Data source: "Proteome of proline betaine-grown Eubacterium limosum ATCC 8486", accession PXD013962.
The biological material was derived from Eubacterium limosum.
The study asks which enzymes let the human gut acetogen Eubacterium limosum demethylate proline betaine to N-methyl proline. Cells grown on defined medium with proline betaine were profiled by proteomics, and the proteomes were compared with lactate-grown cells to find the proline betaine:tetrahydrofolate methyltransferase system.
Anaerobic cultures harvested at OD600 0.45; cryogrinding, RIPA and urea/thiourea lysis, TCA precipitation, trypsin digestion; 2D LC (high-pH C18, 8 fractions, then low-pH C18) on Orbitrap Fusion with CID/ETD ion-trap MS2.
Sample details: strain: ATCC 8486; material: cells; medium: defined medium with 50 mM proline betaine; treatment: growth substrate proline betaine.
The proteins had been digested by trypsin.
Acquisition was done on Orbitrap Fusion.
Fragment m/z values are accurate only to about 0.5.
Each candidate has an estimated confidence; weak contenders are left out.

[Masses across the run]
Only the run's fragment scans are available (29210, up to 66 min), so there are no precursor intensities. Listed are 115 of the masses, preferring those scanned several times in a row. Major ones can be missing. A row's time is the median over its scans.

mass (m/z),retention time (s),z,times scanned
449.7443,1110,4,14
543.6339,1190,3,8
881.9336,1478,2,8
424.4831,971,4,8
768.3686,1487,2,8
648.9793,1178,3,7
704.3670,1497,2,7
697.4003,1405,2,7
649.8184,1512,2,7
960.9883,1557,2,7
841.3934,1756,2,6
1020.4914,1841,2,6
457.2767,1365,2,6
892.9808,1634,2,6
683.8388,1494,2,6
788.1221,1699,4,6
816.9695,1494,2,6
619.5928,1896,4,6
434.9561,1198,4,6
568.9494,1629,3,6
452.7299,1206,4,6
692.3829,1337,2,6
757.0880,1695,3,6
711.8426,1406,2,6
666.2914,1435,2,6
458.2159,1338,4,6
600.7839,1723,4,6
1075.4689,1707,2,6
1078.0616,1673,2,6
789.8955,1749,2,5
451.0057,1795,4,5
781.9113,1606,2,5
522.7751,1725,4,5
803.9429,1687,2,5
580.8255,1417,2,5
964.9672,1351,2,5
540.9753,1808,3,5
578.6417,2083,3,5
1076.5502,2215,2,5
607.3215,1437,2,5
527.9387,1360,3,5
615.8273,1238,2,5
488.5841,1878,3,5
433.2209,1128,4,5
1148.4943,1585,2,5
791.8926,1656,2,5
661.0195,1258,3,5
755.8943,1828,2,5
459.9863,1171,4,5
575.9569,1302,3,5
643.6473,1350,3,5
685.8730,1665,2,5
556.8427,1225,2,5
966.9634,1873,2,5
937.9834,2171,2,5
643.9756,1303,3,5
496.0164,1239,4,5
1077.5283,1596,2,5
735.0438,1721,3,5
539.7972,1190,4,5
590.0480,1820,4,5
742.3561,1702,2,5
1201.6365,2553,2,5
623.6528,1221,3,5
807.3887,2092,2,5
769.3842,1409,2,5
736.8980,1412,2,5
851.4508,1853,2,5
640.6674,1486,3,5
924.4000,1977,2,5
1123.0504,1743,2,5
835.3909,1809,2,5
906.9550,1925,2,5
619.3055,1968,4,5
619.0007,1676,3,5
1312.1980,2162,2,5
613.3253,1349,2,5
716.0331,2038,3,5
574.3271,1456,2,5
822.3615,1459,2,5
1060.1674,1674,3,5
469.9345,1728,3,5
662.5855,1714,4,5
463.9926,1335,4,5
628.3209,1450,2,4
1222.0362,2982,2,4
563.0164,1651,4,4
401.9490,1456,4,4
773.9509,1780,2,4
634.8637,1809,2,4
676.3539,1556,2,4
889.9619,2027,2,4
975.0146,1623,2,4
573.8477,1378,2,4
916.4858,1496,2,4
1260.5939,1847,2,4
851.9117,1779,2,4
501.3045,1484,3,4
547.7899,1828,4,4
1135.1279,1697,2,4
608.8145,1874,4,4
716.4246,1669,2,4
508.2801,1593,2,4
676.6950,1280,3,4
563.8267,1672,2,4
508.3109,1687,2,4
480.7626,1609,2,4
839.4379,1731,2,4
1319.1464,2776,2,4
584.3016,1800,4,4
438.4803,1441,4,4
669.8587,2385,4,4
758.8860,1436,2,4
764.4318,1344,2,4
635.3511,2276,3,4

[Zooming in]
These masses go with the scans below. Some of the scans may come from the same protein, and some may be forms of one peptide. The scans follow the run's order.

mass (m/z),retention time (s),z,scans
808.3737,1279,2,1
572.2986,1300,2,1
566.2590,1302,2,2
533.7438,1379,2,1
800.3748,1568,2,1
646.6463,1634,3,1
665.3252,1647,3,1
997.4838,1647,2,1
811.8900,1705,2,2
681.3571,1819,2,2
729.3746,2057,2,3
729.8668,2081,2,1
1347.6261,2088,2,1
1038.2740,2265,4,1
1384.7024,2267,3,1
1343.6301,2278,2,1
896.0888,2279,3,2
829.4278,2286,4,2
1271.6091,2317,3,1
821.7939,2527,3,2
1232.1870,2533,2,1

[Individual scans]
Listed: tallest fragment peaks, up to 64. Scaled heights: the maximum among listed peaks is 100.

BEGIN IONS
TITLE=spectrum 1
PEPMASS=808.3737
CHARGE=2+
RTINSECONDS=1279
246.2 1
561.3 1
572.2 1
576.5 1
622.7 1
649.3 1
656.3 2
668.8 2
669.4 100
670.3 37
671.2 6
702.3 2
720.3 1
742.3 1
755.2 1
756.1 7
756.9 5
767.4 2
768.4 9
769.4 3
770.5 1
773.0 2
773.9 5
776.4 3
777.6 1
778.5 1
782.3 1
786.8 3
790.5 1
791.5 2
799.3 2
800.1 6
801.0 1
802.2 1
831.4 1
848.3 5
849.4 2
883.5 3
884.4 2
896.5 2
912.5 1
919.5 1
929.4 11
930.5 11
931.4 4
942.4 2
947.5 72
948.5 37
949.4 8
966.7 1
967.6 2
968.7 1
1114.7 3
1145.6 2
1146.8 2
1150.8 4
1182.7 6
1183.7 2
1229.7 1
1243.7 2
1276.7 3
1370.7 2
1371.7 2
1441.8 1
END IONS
Shortlist:
* SGELDM[Oxidation]AQVPPNDAR [0.99]
Peak annotations: 669.4 [y(6)], 670.3 [y(6) 13C], 720.3 [b(7)], 768.4 [y(7)], 769.4 [y(7) 13C], 799.3 [prec-H2O++], 848.3 [b(8)], 849.4 [b(8) 13C], 896.5 [y(8)], 929.4 [b(9)-H2O], 930.5 [b(9)-NH3], 931.4 [b(9)-NH3 13C], 947.5 [b(9)], 948.5 [b(9) 13C], 1114.7 [y(10)], 1370.7 [b(13)], 1371.7 [b(13) 13C]

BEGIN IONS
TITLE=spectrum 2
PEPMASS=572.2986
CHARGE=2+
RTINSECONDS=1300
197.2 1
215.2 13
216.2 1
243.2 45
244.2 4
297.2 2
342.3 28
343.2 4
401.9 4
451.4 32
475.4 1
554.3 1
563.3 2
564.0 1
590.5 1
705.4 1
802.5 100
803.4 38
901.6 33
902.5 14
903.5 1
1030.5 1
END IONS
Shortlist:
* IEVPDDQTVK [0.99]
Peak annotations: 215.2 [a(2)], 243.2 [b(2)], 342.3 [b(3)], 401.9 [y(7)++], 451.4 [y(8)++], 475.4 [y(4)], 554.3 [b(5)], 802.5 [y(7)], 803.4 [y(7) 13C], 901.6 [y(8)], 902.5 [y(8) 13C]

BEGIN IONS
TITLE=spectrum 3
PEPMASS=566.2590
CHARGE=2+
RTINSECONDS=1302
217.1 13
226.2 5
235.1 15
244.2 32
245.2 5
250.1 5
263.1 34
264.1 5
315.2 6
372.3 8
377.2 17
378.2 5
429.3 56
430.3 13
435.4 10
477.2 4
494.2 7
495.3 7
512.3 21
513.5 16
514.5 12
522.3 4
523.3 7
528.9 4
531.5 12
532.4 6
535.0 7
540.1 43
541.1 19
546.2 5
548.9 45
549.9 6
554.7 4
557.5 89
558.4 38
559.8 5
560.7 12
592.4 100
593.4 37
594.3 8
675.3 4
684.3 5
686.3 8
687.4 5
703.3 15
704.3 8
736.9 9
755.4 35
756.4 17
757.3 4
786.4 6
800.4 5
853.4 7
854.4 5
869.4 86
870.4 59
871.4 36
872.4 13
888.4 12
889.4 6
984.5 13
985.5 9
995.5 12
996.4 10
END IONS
Shortlist:
* FDNYYGGAPK [0.99]
Peak annotations: 226.2 [y(2)-H2O], 235.1 [a(2)], 244.2 [y(2)], 263.1 [b(2)], 315.2 [y(3)], 372.3 [y(4)], 377.2 [b(3)], 378.2 [b(3) 13C], 429.3 [y(5)], 430.3 [y(5) 13C], 435.4 [y(8)++], 512.3 [a(4)], 522.3 [b(4)-H2O], 523.3 [b(4)-NH3], 540.1 [b(4)], 541.1 [b(4) 13C], 557.5 [prec-H2O++], 592.4 [y(6)], 593.4 [y(6) 13C], 675.3 [a(5)], 686.3 [b(5)-NH3], 703.3 [b(5)], 704.3 [b(5) 13C], 755.4 [y(7)], 756.4 [y(7) 13C], 800.4 [b(7)-NH3], 869.4 [y(8)], 870.4 [y(8) 13C], 888.4 [b(8)], 889.4 [b(8) 13C], 984.5 [y(9)]

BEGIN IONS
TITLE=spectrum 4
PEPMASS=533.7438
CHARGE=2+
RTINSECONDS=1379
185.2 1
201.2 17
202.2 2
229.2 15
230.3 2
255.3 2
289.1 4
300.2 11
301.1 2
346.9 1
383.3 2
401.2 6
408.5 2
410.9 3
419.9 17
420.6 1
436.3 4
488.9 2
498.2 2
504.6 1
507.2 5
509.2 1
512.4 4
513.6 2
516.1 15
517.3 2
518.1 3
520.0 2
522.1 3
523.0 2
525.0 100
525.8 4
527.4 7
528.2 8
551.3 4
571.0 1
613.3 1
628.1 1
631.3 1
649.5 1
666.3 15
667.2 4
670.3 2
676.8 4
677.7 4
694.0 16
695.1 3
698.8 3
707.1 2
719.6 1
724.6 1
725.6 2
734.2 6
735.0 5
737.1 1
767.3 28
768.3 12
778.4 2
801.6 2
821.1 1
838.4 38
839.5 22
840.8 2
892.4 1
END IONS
Shortlist:
* DLATDDFNR [0.99]
Peak annotations: 201.2 [a(2)], 229.2 [b(2)], 289.1 [y(2)], 300.2 [b(3)], 401.2 [b(4)], 419.9 [y(7)++], 436.3 [y(3)], 498.2 [b(5)-H2O], 516.1 [b(5)], 525.0 [prec-H2O++], 551.3 [y(4)], 666.3 [y(5)], 667.2 [y(5) 13C], 767.3 [y(6)], 768.3 [y(6) 13C], 838.4 [y(7)], 839.5 [y(7) 13C]

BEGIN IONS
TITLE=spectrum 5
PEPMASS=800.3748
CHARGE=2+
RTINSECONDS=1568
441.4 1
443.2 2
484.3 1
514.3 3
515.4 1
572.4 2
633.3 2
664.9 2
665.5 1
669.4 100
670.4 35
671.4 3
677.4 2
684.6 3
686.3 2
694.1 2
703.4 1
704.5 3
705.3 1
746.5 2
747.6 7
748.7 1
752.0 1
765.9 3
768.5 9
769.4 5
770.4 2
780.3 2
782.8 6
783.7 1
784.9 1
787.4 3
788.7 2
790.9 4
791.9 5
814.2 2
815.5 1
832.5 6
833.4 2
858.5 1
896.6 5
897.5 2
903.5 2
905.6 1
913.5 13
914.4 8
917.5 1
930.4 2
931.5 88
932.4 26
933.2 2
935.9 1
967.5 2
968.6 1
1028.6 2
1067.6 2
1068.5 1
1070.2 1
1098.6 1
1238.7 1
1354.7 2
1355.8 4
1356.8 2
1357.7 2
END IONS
Relative to scan 1, this peptide measures about 16.00 Da lighter. Shared peaks include scan 1's y(6), y(7) and y(8). Moved by the same mass: scan 1's b(7) to 704.5, b(8) to 832.5, b(9) to 931.5.
Shortlist:
* SGELDMAQVPPNDAR [0.99]
Peak annotations: 572.4 [y(5)], 669.4 [y(6)], 670.4 [y(6) 13C], 686.3 [b(7)-H2O], 704.5 [b(7)], 705.3 [b(7) 13C], 768.5 [y(7)], 769.4 [y(7) 13C], 832.5 [b(8)], 833.4 [b(8) 13C], 896.6 [y(8)], 897.5 [y(8) 13C], 903.5 [a(9)], 913.5 [b(9)-H2O], 931.5 [b(9)], 932.4 [b(9) 13C], 967.5 [y(9)], 968.6 [y(9) 13C]

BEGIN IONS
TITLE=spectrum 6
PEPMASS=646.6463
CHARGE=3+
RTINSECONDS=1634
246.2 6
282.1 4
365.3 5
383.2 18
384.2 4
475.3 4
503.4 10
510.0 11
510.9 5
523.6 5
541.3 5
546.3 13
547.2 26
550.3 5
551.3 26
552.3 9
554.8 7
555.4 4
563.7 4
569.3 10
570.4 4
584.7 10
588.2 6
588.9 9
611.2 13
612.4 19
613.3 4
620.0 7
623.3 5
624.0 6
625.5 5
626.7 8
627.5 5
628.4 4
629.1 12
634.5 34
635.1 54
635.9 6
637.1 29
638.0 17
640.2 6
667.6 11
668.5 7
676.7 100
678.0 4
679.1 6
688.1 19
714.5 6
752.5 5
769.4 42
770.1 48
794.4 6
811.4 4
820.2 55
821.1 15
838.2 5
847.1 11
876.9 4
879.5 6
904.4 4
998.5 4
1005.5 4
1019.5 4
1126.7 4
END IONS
Shortlist:
* EGITWQDGEKFTANDVK [0.99]
Peak annotations: 246.2 [y(2)], 282.1 [b(3)-H2O], 383.2 [b(4)-H2O], 384.2 [b(4)-H2O 13C], 475.3 [y(4)], 546.3 [y(5)], 547.2 [y(14)+++], 554.8 [y(10)++], 569.3 [b(5)-H2O], 570.4 [b(5)-H2O 13C], 584.7 [y(15)+++], 612.4 [y(11)++], 676.7 [y(12)++], 688.1 [b(12)-H2O++], 769.4 [y(13)++], 794.4 [y(7)], 820.2 [y(14)++], 847.1 [b(15)++]

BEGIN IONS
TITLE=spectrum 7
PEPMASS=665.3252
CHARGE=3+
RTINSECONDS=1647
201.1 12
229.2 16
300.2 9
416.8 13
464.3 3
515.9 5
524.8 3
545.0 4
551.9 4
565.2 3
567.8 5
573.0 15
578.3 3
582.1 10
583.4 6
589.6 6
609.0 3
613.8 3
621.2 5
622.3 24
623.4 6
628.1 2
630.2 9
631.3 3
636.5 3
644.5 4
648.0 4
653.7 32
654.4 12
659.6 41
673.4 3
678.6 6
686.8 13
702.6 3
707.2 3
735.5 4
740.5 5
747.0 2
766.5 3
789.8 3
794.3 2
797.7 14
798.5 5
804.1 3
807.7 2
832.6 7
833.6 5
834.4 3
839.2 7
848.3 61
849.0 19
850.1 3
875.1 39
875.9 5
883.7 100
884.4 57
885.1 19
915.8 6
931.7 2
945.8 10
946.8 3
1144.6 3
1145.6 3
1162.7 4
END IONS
Compared with scan 4, the neutral mass is about 927.48 Da heavier. Recurring here: scan 4's b(2) and b(3). Moved by the same mass, divided by the ion's charge: that scan's y(7)++ to 883.7 (y(16)++ here).
Shortlist:
* DLATDDFNRNPIGTGPYK [0.99]
Peak annotations: 201.1 [a(2) or b(4)++], 229.2 [b(2)], 300.2 [b(3)], 416.8 [y(8)++], 464.3 [y(4)], 524.8 [b(9)++], 551.9 [y(10)++], 565.2 [y(5)], 573.0 [b(10)-H2O++], 582.1 [b(10)++], 609.0 [y(11)++], 622.3 [y(6)], 623.4 [y(6) 13C], 630.2 [b(11)++], 659.6 [prec-H2O+++], 686.8 [b(12)++], 735.5 [y(7)], 797.7 [y(14)++], 832.6 [y(8)], 848.3 [y(15)++], 883.7 [y(16)++], 1144.6 [b(10)-H2O], 1162.7 [b(10)]

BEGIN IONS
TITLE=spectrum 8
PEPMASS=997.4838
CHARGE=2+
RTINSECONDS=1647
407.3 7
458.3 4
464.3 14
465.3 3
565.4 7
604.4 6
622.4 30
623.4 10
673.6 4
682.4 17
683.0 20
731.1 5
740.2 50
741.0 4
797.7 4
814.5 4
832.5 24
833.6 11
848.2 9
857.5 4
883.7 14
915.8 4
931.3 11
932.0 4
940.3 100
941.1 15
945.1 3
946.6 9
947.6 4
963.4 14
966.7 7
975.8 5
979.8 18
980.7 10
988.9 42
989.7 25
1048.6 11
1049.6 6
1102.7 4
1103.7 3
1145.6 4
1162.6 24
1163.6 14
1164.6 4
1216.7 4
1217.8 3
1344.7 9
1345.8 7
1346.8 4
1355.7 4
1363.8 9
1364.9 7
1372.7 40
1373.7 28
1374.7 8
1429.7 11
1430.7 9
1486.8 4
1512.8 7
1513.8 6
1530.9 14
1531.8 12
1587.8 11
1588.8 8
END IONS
The same neutral mass as scan 7, in a different charge state and at about the same time. Recurring here: that scan's b(10), y(4), y(5), y(6), y(8), y(14)++, y(15)++ and y(16)++.
Shortlist:
* DLATDDFNRNPIGTGPYK [0.99]
Peak annotations: 407.3 [y(3)], 464.3 [y(4)], 465.3 [y(4) 13C], 565.4 [y(5)], 604.4 [y(6)-H2O], 622.4 [y(6)], 623.4 [y(6) 13C], 682.4 [y(12)++], 740.2 [y(13)++], 797.7 [y(14)++], 814.5 [y(8)-H2O], 832.5 [y(8)], 833.6 [y(8) 13C], 848.2 [y(15)++], 883.7 [y(16)++], 931.3 [y(17)-H2O++], 940.3 [y(17)++], 946.6 [y(9)], 947.6 [y(9) 13C], 988.9 [prec-H2O++], 1048.6 [b(9)], 1049.6 [b(9) 13C], 1102.7 [y(10)], 1103.7 [y(10) 13C], 1145.6 [b(10)-NH3], 1162.6 [b(10)], 1163.6 [b(10) 13C], 1216.7 [y(11)], 1217.8 [y(11) 13C], 1344.7 [a(12)], 1355.7 [b(12)-NH3], 1363.8 [y(12)], 1364.9 [y(12) 13C], 1372.7 [b(12)], 1373.7 [b(12) 13C], 1429.7 [b(13)], 1430.7 [b(13) 13C], 1512.8 [b(14)-H2O], 1530.9 [b(14)], 1531.8 [b(14) 13C], 1587.8 [b(15)], 1588.8 [b(15) 13C]

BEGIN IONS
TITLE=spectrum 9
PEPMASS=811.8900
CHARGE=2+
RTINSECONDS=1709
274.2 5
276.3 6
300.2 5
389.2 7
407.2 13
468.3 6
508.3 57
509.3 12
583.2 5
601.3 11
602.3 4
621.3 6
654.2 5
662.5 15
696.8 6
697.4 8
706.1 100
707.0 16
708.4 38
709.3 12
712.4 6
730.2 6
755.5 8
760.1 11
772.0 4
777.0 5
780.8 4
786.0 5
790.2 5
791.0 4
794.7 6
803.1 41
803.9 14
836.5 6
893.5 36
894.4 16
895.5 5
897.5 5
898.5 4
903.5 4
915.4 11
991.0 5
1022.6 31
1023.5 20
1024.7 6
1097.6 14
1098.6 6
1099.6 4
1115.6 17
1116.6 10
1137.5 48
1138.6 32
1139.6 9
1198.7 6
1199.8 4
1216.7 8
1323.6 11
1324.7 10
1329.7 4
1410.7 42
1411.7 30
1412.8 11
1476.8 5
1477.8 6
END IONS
Shortlist:
* LVSWDEGQSITMEK [0.99]
Peak annotations: 276.3 [y(2)], 300.2 [b(3)], 389.2 [y(3)-H2O], 407.2 [y(3)], 468.3 [b(4)-H2O], 508.3 [y(4)], 509.3 [y(4) 13C], 583.2 [b(5)-H2O], 601.3 [b(5)], 602.3 [b(5) 13C], 621.3 [y(5)], 662.5 [y(11)++], 706.1 [y(12)++], 708.4 [y(6)], 709.3 [y(6) 13C], 712.4 [b(6)-H2O], 730.2 [b(6)], 755.5 [y(13)++], 803.1 [prec-H2O++], 836.5 [y(7)], 893.5 [y(8)], 894.4 [y(8) 13C], 897.5 [b(8)-H2O], 915.4 [b(8)], 1022.6 [y(9)], 1023.5 [y(9) 13C], 1097.6 [b(10)-H2O], 1115.6 [b(10)], 1116.6 [b(10) 13C], 1137.5 [y(10)], 1138.6 [y(10) 13C], 1198.7 [b(11)-H2O], 1199.8 [b(11)-H2O 13C], 1216.7 [b(11)], 1323.6 [y(11)], 1324.7 [y(11) 13C], 1329.7 [b(12)-H2O], 1410.7 [y(12)], 1411.7 [y(12) 13C], 1476.8 [b(13)]

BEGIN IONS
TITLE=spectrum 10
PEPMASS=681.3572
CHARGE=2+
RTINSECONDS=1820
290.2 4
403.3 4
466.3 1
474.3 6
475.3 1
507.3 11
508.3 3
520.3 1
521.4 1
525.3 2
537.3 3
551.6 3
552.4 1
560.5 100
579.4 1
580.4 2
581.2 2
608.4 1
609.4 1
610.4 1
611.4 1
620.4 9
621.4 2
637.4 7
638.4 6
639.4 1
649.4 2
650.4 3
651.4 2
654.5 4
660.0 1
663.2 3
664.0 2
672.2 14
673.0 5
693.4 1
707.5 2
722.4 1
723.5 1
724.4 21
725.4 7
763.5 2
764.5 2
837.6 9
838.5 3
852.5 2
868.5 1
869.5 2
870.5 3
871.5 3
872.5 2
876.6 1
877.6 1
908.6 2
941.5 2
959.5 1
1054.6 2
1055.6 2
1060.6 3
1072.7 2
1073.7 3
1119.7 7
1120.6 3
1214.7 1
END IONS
Shortlist:
* ELPNALSYAIDR [0.99]
Peak annotations: 290.2 [y(2)], 403.3 [y(3)], 474.3 [y(4)], 475.3 [y(4) 13C], 507.3 [b(5)-H2O], 525.3 [b(5)], 560.5 [y(10)++], 620.4 [b(6)-H2O], 637.4 [y(5)], 638.4 [b(6)], 639.4 [b(6) 13C], 672.2 [prec-H2O++], 724.4 [y(6)], 725.4 [b(7)], 837.6 [y(7)], 838.5 [y(7) 13C], 870.5 [b(8)-H2O], 941.5 [b(9)-H2O], 1054.6 [b(10)-H2O], 1072.7 [b(10)], 1119.7 [y(10)], 1120.6 [y(10) 13C]

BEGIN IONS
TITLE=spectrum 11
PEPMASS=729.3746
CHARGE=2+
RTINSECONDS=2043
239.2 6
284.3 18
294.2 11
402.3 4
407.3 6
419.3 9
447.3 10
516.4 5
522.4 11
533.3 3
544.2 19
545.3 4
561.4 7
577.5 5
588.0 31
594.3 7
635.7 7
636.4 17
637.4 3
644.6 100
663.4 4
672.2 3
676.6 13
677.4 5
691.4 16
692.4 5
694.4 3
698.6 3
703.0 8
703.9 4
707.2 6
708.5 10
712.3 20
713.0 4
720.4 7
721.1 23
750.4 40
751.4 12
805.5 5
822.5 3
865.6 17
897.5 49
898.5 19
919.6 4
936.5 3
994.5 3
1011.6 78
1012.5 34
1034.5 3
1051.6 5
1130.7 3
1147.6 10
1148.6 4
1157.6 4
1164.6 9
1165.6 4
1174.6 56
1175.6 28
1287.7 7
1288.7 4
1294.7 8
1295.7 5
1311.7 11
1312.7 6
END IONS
Shortlist:
* GILYNFNNDLFK [0.99]
Peak annotations: 284.3 [b(3)], 294.2 [y(2)], 407.3 [y(3)], 419.3 [a(4)], 447.3 [b(4)], 522.4 [y(4)], 533.3 [a(5)], 544.2 [b(5)-NH3], 545.3 [b(5)-NH3 13C], 561.4 [b(5)], 588.0 [y(9)++], 636.4 [y(5)], 637.4 [y(5) 13C], 644.6 [y(10)++], 691.4 [b(6)-NH3], 692.4 [b(6)-NH3 13C], 708.5 [b(6)], 720.4 [prec-H2O++], 750.4 [y(6)], 751.4 [y(6) 13C], 805.5 [b(7)-NH3], 822.5 [b(7)], 897.5 [y(7)], 898.5 [y(7) 13C], 919.6 [b(8)-NH3], 936.5 [b(8)], 994.5 [y(8)-NH3], 1011.6 [y(8)], 1012.5 [y(8) 13C], 1034.5 [b(9)-NH3], 1051.6 [b(9)], 1147.6 [b(10)-NH3], 1148.6 [b(10)-NH3 13C], 1157.6 [y(9)-NH3], 1164.6 [b(10)], 1165.6 [b(10) 13C], 1174.6 [y(9)], 1175.6 [y(9) 13C], 1287.7 [y(10)], 1288.7 [y(10) 13C], 1294.7 [b(11)-NH3], 1295.7 [b(11)-NH3 13C], 1311.7 [b(11)], 1312.7 [b(11) 13C]

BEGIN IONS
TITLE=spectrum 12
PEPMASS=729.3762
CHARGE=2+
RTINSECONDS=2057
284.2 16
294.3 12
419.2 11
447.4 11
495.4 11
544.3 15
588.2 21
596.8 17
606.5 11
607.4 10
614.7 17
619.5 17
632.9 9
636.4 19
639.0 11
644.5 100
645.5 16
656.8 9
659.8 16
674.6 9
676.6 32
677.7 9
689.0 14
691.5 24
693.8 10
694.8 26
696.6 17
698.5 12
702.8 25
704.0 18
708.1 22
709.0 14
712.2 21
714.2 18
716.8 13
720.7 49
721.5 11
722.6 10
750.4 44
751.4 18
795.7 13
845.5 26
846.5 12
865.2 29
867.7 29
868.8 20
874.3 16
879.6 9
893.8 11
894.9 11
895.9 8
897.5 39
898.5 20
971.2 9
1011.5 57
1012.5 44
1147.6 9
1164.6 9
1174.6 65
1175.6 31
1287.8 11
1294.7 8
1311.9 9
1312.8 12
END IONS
Same precursor as scan 11 and at about the same time. Shared peaks include that scan's y(2), y(5), y(6), y(7), y(8), y(9), y(10) and y(10)++.
Shortlist:
* GILYNFNNDLFK [0.99]
Peak annotations: 284.2 [b(3)], 294.3 [y(2)], 447.4 [b(4)], 544.3 [b(5)-NH3], 636.4 [y(5)], 644.5 [y(10)++], 691.5 [b(6)-NH3], 720.7 [prec-H2O++], 750.4 [y(6)], 751.4 [y(6) 13C], 897.5 [y(7)], 898.5 [y(7) 13C], 1011.5 [y(8)], 1012.5 [y(8) 13C], 1147.6 [b(10)-NH3], 1164.6 [b(10)], 1174.6 [y(9)], 1175.6 [y(9) 13C], 1287.8 [y(10)], 1294.7 [b(11)-NH3]

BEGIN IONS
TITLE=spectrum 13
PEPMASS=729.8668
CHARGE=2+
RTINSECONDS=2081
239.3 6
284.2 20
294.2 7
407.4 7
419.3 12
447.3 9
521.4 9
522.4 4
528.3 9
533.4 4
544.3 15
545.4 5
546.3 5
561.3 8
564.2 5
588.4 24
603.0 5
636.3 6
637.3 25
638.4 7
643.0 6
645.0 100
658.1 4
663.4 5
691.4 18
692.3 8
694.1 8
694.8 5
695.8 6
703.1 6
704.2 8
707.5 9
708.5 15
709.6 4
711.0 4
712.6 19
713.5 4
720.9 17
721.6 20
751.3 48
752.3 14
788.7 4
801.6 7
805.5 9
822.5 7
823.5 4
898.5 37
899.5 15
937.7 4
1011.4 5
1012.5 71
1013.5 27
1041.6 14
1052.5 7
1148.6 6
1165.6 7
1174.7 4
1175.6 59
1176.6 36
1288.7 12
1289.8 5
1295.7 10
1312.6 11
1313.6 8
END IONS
Compared with scan 12, the neutral mass is about 0.98 Da heavier. Recurring here: that scan's b(3), b(4) and y(2).
Shortlist:
* GILYNFNN[Deamidated]DLFK [0.70]
* GILYNFN[Deamidated]NDLFK [0.25]
The doubt is over which residue is modified.
Peak annotations under the best match: 284.2 [b(3)], 294.2 [y(2)], 407.4 [y(3)], 419.3 [a(4)], 447.3 [b(4)], 533.4 [a(5)], 544.3 [b(5)-NH3], 545.4 [b(5)-NH3 13C], 561.3 [b(5)], 588.4 [y(9)++], 637.3 [y(5)], 638.4 [y(5) 13C], 645.0 [y(10)++], 691.4 [b(6)-NH3], 692.3 [b(6)-NH3 13C], 708.5 [b(6)], 709.6 [b(6) 13C], 720.9 [prec-H2O++], 751.3 [y(6)], 752.3 [y(6) 13C], 805.5 [b(7)-NH3], 822.5 [b(7)], 823.5 [b(7) 13C], 898.5 [y(7)], 899.5 [y(7) 13C], 1012.5 [y(8)], 1013.5 [y(8) 13C], 1052.5 [b(9)], 1148.6 [b(10)-NH3], 1165.6 [b(10)], 1175.6 [y(9)], 1176.6 [y(9) 13C], 1288.7 [y(10)], 1289.8 [y(10) 13C], 1295.7 [b(11)-NH3], 1312.6 [b(11)], 1313.6 [b(11) 13C]

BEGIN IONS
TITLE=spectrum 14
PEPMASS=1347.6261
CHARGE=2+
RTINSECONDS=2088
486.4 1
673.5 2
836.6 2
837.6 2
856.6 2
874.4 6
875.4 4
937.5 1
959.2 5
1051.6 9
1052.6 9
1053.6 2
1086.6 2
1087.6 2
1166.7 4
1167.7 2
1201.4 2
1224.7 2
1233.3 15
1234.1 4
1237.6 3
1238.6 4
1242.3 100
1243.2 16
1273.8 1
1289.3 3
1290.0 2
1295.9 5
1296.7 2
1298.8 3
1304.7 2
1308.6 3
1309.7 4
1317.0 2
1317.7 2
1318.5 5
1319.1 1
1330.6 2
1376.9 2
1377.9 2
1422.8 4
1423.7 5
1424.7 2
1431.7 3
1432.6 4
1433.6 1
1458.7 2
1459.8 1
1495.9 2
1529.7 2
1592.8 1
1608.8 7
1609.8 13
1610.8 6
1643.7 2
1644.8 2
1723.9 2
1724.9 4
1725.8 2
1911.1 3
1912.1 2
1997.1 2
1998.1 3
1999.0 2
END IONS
Shortlist:
* VIPGMAESWDWNAADNTYTFHIR [0.90]
Peak annotations: 673.5 [y(5)], 937.5 [y(7)], 1051.6 [y(8)], 1086.6 [b(10)], 1087.6 [b(10) 13C], 1166.7 [y(9)], 1167.7 [y(9) 13C], 1237.6 [y(10)], 1289.3 [y(22)-H2O++], 1308.6 [y(11)], 1422.8 [y(12)], 1608.8 [y(13)], 1643.7 [b(15)], 1644.8 [b(15) 13C], 1723.9 [y(14)]

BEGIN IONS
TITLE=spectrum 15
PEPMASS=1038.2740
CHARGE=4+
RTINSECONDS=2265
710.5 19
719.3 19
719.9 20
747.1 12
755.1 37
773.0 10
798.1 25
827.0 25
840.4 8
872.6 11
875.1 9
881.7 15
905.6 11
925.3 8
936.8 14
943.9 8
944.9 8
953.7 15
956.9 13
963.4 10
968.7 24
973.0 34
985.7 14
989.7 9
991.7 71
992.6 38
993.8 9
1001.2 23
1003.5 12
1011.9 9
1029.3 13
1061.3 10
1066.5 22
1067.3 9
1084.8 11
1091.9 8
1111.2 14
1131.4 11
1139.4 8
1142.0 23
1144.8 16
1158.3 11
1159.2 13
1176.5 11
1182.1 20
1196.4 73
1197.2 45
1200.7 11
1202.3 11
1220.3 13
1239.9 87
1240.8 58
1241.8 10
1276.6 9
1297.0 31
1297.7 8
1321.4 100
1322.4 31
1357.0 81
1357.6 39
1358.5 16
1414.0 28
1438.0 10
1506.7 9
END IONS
Shortlist:
* QAIIDSVLLGEGQLAYSPLQAGPYNNPDIEKFDYN[Deamidated]PAK [0.35]
* QAIIDSVLLGEGQLAYSPLQAGPYN[Deamidated]NPDIEKFDYNPAK [0.20]
* QAIIDSVLLGEGQLAYSPLQAGPYNN[Deamidated]PDIEKFDYNPAK [0.15]
* QAIIDSVLLGEGQLAYSPLQAGPYNNPDIEKFDYNPAK picked at isotope +1 [0.05]
Peak annotations under the best match: 755.1 [b(15)++], 840.4 [b(8)], 881.7 [y(23)+++], 953.7 [b(9)], 1084.8 [b(21)++], 1091.9 [y(19)++], 1196.4 [y(21)++ or b(12)], 1239.9 [y(22)++], 1321.4 [y(23)++], 1357.0 [y(24)++ or b(26)++], 1414.0 [y(25)++], 1438.0 [b(14) or y(12)]

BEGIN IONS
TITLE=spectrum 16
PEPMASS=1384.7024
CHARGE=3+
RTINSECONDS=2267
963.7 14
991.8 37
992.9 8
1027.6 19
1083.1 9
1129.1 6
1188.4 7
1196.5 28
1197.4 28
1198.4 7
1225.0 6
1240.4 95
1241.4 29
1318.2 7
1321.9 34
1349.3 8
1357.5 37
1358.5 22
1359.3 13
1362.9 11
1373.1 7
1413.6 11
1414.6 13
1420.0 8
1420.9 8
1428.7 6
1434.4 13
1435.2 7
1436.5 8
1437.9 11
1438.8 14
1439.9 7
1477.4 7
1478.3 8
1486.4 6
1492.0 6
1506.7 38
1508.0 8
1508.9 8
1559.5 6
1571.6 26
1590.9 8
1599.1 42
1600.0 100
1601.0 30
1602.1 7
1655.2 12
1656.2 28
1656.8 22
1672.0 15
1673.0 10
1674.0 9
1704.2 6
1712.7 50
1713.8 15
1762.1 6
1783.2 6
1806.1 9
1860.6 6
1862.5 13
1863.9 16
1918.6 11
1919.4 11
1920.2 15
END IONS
Shortlist:
* QAIIDSVLLGEGQLAYSPLQAGPYNN[Deamidated]PDIEKFDYNPAK picked at isotope +2 [0.35]
* QAIIDSVLLGEGQLAYSPLQAGPYN[Deamidated]NPDIEKFDYNPAK picked at isotope +2 [0.30]
* QAIIDSVLLGEGQLAYSPLQAGPYNNPDIEKFDYN[Deamidated]PAK picked at isotope +2 [0.20]
Peak annotations under the best match: 963.7 [y(16)++], 991.8 [y(17)++], 1027.6 [y(18)++], 1196.5 [y(21)++ or b(12)], 1240.4 [y(22)++], 1321.9 [y(23)++], 1357.5 [y(24)++], 1413.6 [y(25)++], 1436.5 [y(12)], 1437.9 [b(14)], 1506.7 [y(27)++], 1599.1 [y(29)++], 1656.2 [y(30)++], 1672.0 [b(16)], 1673.0 [b(16) 13C], 1712.7 [y(31)++], 1762.1 [y(32)++], 1918.6 [b(35)++]

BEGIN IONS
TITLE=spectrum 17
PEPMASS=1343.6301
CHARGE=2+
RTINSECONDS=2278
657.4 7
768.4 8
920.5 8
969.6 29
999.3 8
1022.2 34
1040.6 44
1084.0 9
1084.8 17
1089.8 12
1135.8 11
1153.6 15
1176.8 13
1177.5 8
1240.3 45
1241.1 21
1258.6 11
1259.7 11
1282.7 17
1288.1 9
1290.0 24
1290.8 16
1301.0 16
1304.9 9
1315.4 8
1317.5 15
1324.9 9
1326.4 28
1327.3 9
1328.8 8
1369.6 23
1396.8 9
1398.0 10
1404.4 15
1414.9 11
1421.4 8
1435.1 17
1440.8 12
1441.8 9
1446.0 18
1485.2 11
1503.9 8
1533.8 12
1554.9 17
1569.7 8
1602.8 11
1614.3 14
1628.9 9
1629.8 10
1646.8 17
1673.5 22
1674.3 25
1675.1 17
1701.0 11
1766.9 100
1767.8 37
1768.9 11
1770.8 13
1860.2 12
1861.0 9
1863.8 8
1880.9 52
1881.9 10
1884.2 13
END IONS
Shortlist:
* FTLEAIMNPDNASEIASNYEDITK [0.90]
Peak annotations: 657.4 [b(6)-H2O], 768.4 [y(6)], 920.5 [b(8)], 969.6 [y(8)], 1040.6 [y(9)], 1153.6 [y(10)], 1282.7 [y(11)], 1317.5 [b(12)], 1369.6 [y(12)], 1440.8 [y(13)], 1441.8 [y(13) 13C], 1533.8 [b(14)], 1554.9 [y(14)], 1628.9 [b(15)-H2O], 1646.8 [b(15)], 1701.0 [b(16)-NH3], 1766.9 [y(16)], 1767.8 [y(16) 13C], 1863.8 [y(17)-NH3], 1880.9 [y(17)], 1881.9 [y(17) 13C]

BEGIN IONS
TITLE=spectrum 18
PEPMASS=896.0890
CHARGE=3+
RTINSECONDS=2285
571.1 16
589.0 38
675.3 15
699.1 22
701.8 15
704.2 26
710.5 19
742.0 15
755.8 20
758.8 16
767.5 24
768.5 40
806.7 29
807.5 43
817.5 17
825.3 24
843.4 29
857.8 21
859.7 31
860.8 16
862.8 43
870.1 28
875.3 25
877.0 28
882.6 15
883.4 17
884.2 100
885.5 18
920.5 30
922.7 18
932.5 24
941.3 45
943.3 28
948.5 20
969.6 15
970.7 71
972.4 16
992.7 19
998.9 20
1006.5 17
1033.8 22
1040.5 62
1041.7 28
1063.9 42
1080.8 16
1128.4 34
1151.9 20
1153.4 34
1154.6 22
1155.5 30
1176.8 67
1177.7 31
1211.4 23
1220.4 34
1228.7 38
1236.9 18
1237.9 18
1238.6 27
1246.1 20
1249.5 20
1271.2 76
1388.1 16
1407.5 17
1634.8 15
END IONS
The same neutral mass as scan 17, at another charge and at about the same time. Recurring here: scan 17's b(8), y(6), y(8), y(9) and y(10).
Shortlist:
* FTLEAIMNPDNASEIASNYEDITK [0.90]
Peak annotations: 675.3 [b(6)], 767.5 [b(14)++], 768.5 [y(6)], 859.7 [b(16)++], 882.6 [y(7)], 884.2 [y(16)++], 920.5 [b(8)], 941.3 [y(17)++], 969.6 [y(8)], 1006.5 [y(18)++], 1040.5 [y(9)], 1153.4 [y(10)], 1220.4 [b(22)++]

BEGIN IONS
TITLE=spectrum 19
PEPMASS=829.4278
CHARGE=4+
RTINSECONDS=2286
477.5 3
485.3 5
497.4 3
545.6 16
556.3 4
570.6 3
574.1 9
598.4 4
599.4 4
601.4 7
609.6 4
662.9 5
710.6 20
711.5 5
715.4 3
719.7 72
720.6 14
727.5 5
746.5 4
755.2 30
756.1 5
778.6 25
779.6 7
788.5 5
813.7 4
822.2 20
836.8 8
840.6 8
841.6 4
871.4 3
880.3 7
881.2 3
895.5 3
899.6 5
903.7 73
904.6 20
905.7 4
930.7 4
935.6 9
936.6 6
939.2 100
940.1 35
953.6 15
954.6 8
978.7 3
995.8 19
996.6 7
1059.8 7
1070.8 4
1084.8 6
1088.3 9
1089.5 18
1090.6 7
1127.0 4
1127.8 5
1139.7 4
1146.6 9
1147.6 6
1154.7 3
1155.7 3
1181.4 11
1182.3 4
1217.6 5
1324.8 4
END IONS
Shortlist:
* QAIIDSVLLGEGQLAYSPLQAGPYNNPDIEK picked at isotope +1 [0.70]
* QAIIDSVLLGEGQLAYSPLQAGPYN[Deamidated]NPDIEK [0.15]
* QAIIDSVLLGEGQLAYSPLQ[Deamidated]AGPYNNPDIEK [0.05]
The extra dalton could be deamidation or an isotope peak.
Peak annotations under the best match: 545.6 [y(9)++], 574.1 [y(10)++], 601.4 [y(5)], 715.4 [y(6)], 719.7 [b(14)++], 727.5 [b(7)], 755.2 [b(15)++], 778.6 [y(14)++], 822.2 [y(15)++], 840.6 [b(8)], 841.6 [b(8) 13C], 903.7 [y(16)++], 935.6 [b(9)-H2O], 939.2 [y(17)++], 953.6 [b(9)], 954.6 [b(9) 13C], 995.8 [y(18)++], 1059.8 [y(19)++], 1088.3 [y(20)++], 1089.5 [y(9)], 1090.6 [y(9) 13C], 1139.7 [b(11)], 1146.6 [y(10)], 1147.6 [y(10) 13C], 1181.4 [y(22)++], 1217.6 [y(11)], 1324.8 [b(13)]

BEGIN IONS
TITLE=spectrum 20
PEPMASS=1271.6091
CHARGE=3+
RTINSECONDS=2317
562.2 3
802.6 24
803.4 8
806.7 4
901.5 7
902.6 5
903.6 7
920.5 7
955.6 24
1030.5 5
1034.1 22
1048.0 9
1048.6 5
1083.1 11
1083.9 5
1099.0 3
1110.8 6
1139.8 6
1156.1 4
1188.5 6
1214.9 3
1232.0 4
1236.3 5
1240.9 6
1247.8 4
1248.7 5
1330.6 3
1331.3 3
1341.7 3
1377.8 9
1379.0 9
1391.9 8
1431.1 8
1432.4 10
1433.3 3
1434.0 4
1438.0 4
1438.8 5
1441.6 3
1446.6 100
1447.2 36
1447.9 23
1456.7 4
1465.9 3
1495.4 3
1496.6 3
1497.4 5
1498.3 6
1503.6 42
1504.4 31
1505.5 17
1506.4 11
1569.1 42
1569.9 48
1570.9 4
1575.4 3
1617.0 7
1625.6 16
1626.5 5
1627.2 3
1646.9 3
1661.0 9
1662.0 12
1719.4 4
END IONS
Shortlist:
* FTLEAIMNPDNASEIASN[Deamidated]YEDITKIEVPDDQTVK picked at isotope +1 [0.65]
* FTLEAIMNPDN[Deamidated]ASEIASNYEDITKIEVPDDQTVK picked at isotope +1 [0.25]
Peak annotations under the best match: 562.2 [b(5)], 802.6 [y(7)], 803.4 [y(7) 13C], 901.5 [y(8)], 902.6 [y(8) 13C], 920.5 [b(8)], 1030.5 [y(9)], 1048.0 [y(18)++], 1391.9 [b(25)++], 1446.6 [y(26)++], 1503.6 [y(27)++], 1569.1 [y(28)++], 1625.6 [y(29)++], 1646.9 [b(15)]

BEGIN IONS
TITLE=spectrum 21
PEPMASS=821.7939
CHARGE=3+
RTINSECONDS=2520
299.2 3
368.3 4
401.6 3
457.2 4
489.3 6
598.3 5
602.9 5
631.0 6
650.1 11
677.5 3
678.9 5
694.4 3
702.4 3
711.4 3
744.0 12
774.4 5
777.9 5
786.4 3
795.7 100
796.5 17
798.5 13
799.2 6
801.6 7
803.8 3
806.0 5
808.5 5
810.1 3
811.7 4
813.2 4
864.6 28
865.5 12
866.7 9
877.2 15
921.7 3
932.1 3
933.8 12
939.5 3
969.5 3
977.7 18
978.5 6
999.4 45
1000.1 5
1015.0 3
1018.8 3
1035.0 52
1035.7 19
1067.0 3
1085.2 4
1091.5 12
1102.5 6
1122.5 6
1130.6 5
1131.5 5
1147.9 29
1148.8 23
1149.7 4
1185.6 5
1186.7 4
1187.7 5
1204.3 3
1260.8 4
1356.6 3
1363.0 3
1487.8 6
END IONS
Shortlist:
* APNIAMLDYLTIGILPAHLLEGK [0.99]
Peak annotations: 598.3 [b(6)], 631.0 [y(12)++], 650.1 [b(12)-H2O++], 694.4 [b(7)-NH3], 711.4 [b(7)], 744.0 [b(14)++], 798.5 [y(22)+++ or a(8)], 808.5 [b(8)-H2O], 864.6 [y(8)], 865.5 [y(8) 13C], 877.2 [y(16)++], 933.8 [y(17)++], 977.7 [y(9)], 978.5 [y(9) 13C], 999.4 [y(18)++], 1035.0 [y(19)++], 1091.5 [y(20)++], 1102.5 [b(10)], 1147.9 [y(11)], 1148.8 [y(11) 13C], 1260.8 [y(12)]

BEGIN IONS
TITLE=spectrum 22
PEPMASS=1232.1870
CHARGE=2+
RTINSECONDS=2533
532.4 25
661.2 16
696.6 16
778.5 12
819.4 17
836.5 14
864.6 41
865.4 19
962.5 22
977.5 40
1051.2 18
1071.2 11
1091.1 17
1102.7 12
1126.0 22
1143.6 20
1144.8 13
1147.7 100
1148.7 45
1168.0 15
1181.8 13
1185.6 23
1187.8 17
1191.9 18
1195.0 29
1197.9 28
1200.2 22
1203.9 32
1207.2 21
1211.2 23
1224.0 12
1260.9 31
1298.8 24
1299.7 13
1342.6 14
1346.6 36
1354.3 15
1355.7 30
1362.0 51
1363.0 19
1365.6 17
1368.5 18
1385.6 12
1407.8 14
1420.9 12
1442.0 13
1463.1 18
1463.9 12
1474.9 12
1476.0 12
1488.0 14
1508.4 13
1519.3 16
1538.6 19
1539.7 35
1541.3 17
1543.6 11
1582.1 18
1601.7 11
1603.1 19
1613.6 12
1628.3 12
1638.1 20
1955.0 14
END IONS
Same neutral mass as scan 21, in a different charge state and at about the same time. Recurring here: that scan's b(10), y(8), y(9), y(11) and y(12).
Shortlist:
* APNIAMLDYLTIGILPAHLLEGK [0.90]
Peak annotations: 696.6 [y(6)], 864.6 [y(8)], 865.4 [y(8) 13C], 977.5 [y(9)], 1102.7 [b(10)], 1147.7 [y(11)], 1148.7 [y(11) 13C], 1260.9 [y(12)], 1298.8 [b(12)-H2O], 1355.7 [b(13)-H2O], 1362.0 [y(13)], 1363.0 [y(13) 13C], 1474.9 [y(14)], 1476.0 [y(14) 13C], 1638.1 [y(15)]

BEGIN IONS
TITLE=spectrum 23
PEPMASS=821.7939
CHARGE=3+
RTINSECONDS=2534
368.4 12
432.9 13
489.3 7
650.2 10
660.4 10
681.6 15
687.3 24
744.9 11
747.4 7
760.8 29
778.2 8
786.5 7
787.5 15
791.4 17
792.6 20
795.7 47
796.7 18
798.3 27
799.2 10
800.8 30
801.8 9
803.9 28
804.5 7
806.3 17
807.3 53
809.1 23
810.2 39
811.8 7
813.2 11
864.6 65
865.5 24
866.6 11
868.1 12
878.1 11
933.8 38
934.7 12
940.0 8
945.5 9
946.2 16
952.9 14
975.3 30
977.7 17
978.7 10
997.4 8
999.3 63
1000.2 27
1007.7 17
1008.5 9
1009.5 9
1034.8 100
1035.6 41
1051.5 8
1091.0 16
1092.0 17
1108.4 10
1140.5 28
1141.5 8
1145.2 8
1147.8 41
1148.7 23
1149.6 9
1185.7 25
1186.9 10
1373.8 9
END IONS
Same precursor as scan 21 and at about the same time. The peaks in common include that scan's y(8), y(9), y(11), y(17)++, y(18)++, y(19)++ and y(20)++.
Shortlist:
* APNIAMLDYLTIGILPAHLLEGK [0.90]
Peak annotations: 432.9 [y(8)++], 489.3 [y(9)++], 681.6 [y(13)++], 687.3 [b(13)++], 798.3 [y(22)+++ or a(8)], 800.8 [b(15)++], 864.6 [y(8)], 865.5 [y(8) 13C], 933.8 [y(17)++], 952.9 [b(18)++], 977.7 [y(9)], 978.7 [y(9) 13C], 999.3 [y(18)++], 1009.5 [b(19)++], 1034.8 [y(19)++], 1091.0 [y(20)++], 1147.8 [y(11)], 1148.7 [y(11) 13C], 1373.8 [b(13)]

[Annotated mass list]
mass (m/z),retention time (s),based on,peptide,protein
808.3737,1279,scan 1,SGELDM[Oxidation]AQVPPNDAR,Peptide ABC transporter substrate-binding protein (A0AAC9QZ41)
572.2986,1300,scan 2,IEVPDDQTVK,Peptide ABC transporter substrate-binding protein (A0AAC9QZ41)
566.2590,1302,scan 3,FDNYYGGAPK,Peptide ABC transporter substrate-binding protein (A0AAC9QZ41)
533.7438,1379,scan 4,DLATDDFNR,Peptide ABC transporter substrate-binding protein (A0AAC9QZ41)
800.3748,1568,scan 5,SGELDMAQVPPNDAR,Peptide ABC transporter substrate-binding protein (A0AAC9QZ41)
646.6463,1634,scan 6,EGITWQDGEKFTANDVK,Peptide ABC transporter substrate-binding protein (A0AAC9QZ41)
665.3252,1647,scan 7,DLATDDFNRNPIGTGPYK,Peptide ABC transporter substrate-binding protein (A0AAC9QZ41)
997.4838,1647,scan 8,DLATDDFNRNPIGTGPYK,Peptide ABC transporter substrate-binding protein (A0AAC9QZ41)
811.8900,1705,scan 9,LVSWDEGQSITMEK,Peptide ABC transporter substrate-binding protein (A0AAC9QZ41)
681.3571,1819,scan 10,ELPNALSYAIDR,Peptide ABC transporter substrate-binding protein (A0AAC9QZ41)
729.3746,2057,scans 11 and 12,GILYNFNNDLFK,Peptide ABC transporter substrate-binding protein (A0AAC9QZ41)
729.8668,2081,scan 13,GILYNFNN[Deamidated]DLFK (site uncertain),Peptide ABC transporter substrate-binding protein (A0AAC9QZ41)
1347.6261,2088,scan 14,VIPGMAESWDWNAADNTYTFHIR,Peptide ABC transporter substrate-binding protein (A0AAC9QZ41)
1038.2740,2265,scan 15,QAIIDSVLLGEGQLAYSPLQAGPYNNPDIEKFDYN[Deamidated]PAK (only a guess),"Peptide ABC transporter substrate-binding protein (A0AAC9QZ41), if the peptide is right"
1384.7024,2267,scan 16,QAIIDSVLLGEGQLAYSPLQAGPYNN[Deamidated]PDIEKFDYNPAK picked at isotope +2 (uncertain),Peptide ABC transporter substrate-binding protein (A0AAC9QZ41)
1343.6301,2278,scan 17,FTLEAIMNPDNASEIASNYEDITK,Peptide ABC transporter substrate-binding protein (A0AAC9QZ41)
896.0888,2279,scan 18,FTLEAIMNPDNASEIASNYEDITK,Peptide ABC transporter substrate-binding protein (A0AAC9QZ41)
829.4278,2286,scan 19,QAIIDSVLLGEGQLAYSPLQAGPYNNPDIEK picked at isotope +1 (uncertain),Peptide ABC transporter substrate-binding protein (A0AAC9QZ41)
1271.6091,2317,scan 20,FTLEAIMNPDNASEIASN[Deamidated]YEDITKIEVPDDQTVK picked at isotope +1 (uncertain),Peptide ABC transporter substrate-binding protein (A0AAC9QZ41)
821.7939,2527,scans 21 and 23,APNIAMLDYLTIGILPAHLLEGK,Peptide ABC transporter substrate-binding protein (A0AAC9QZ41)
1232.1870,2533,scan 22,APNIAMLDYLTIGILPAHLLEGK,Peptide ABC transporter substrate-binding protein (A0AAC9QZ41)

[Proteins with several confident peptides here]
- Scans 1, 2, 3, 4, 5, 6, 7, 8, 9, 10, 11, 12, 13, 14, 16, 17, 18, 19, 20, 21, 22 and 23: 15 peptides of Peptide ABC transporter substrate-binding protein (B2M23_02600, A0AAC9QZ41). These scans cover residues 73-146, 151-215, 236-250, 270-281 and 285-334 of its 515 residues. Scan 15 may belong here too.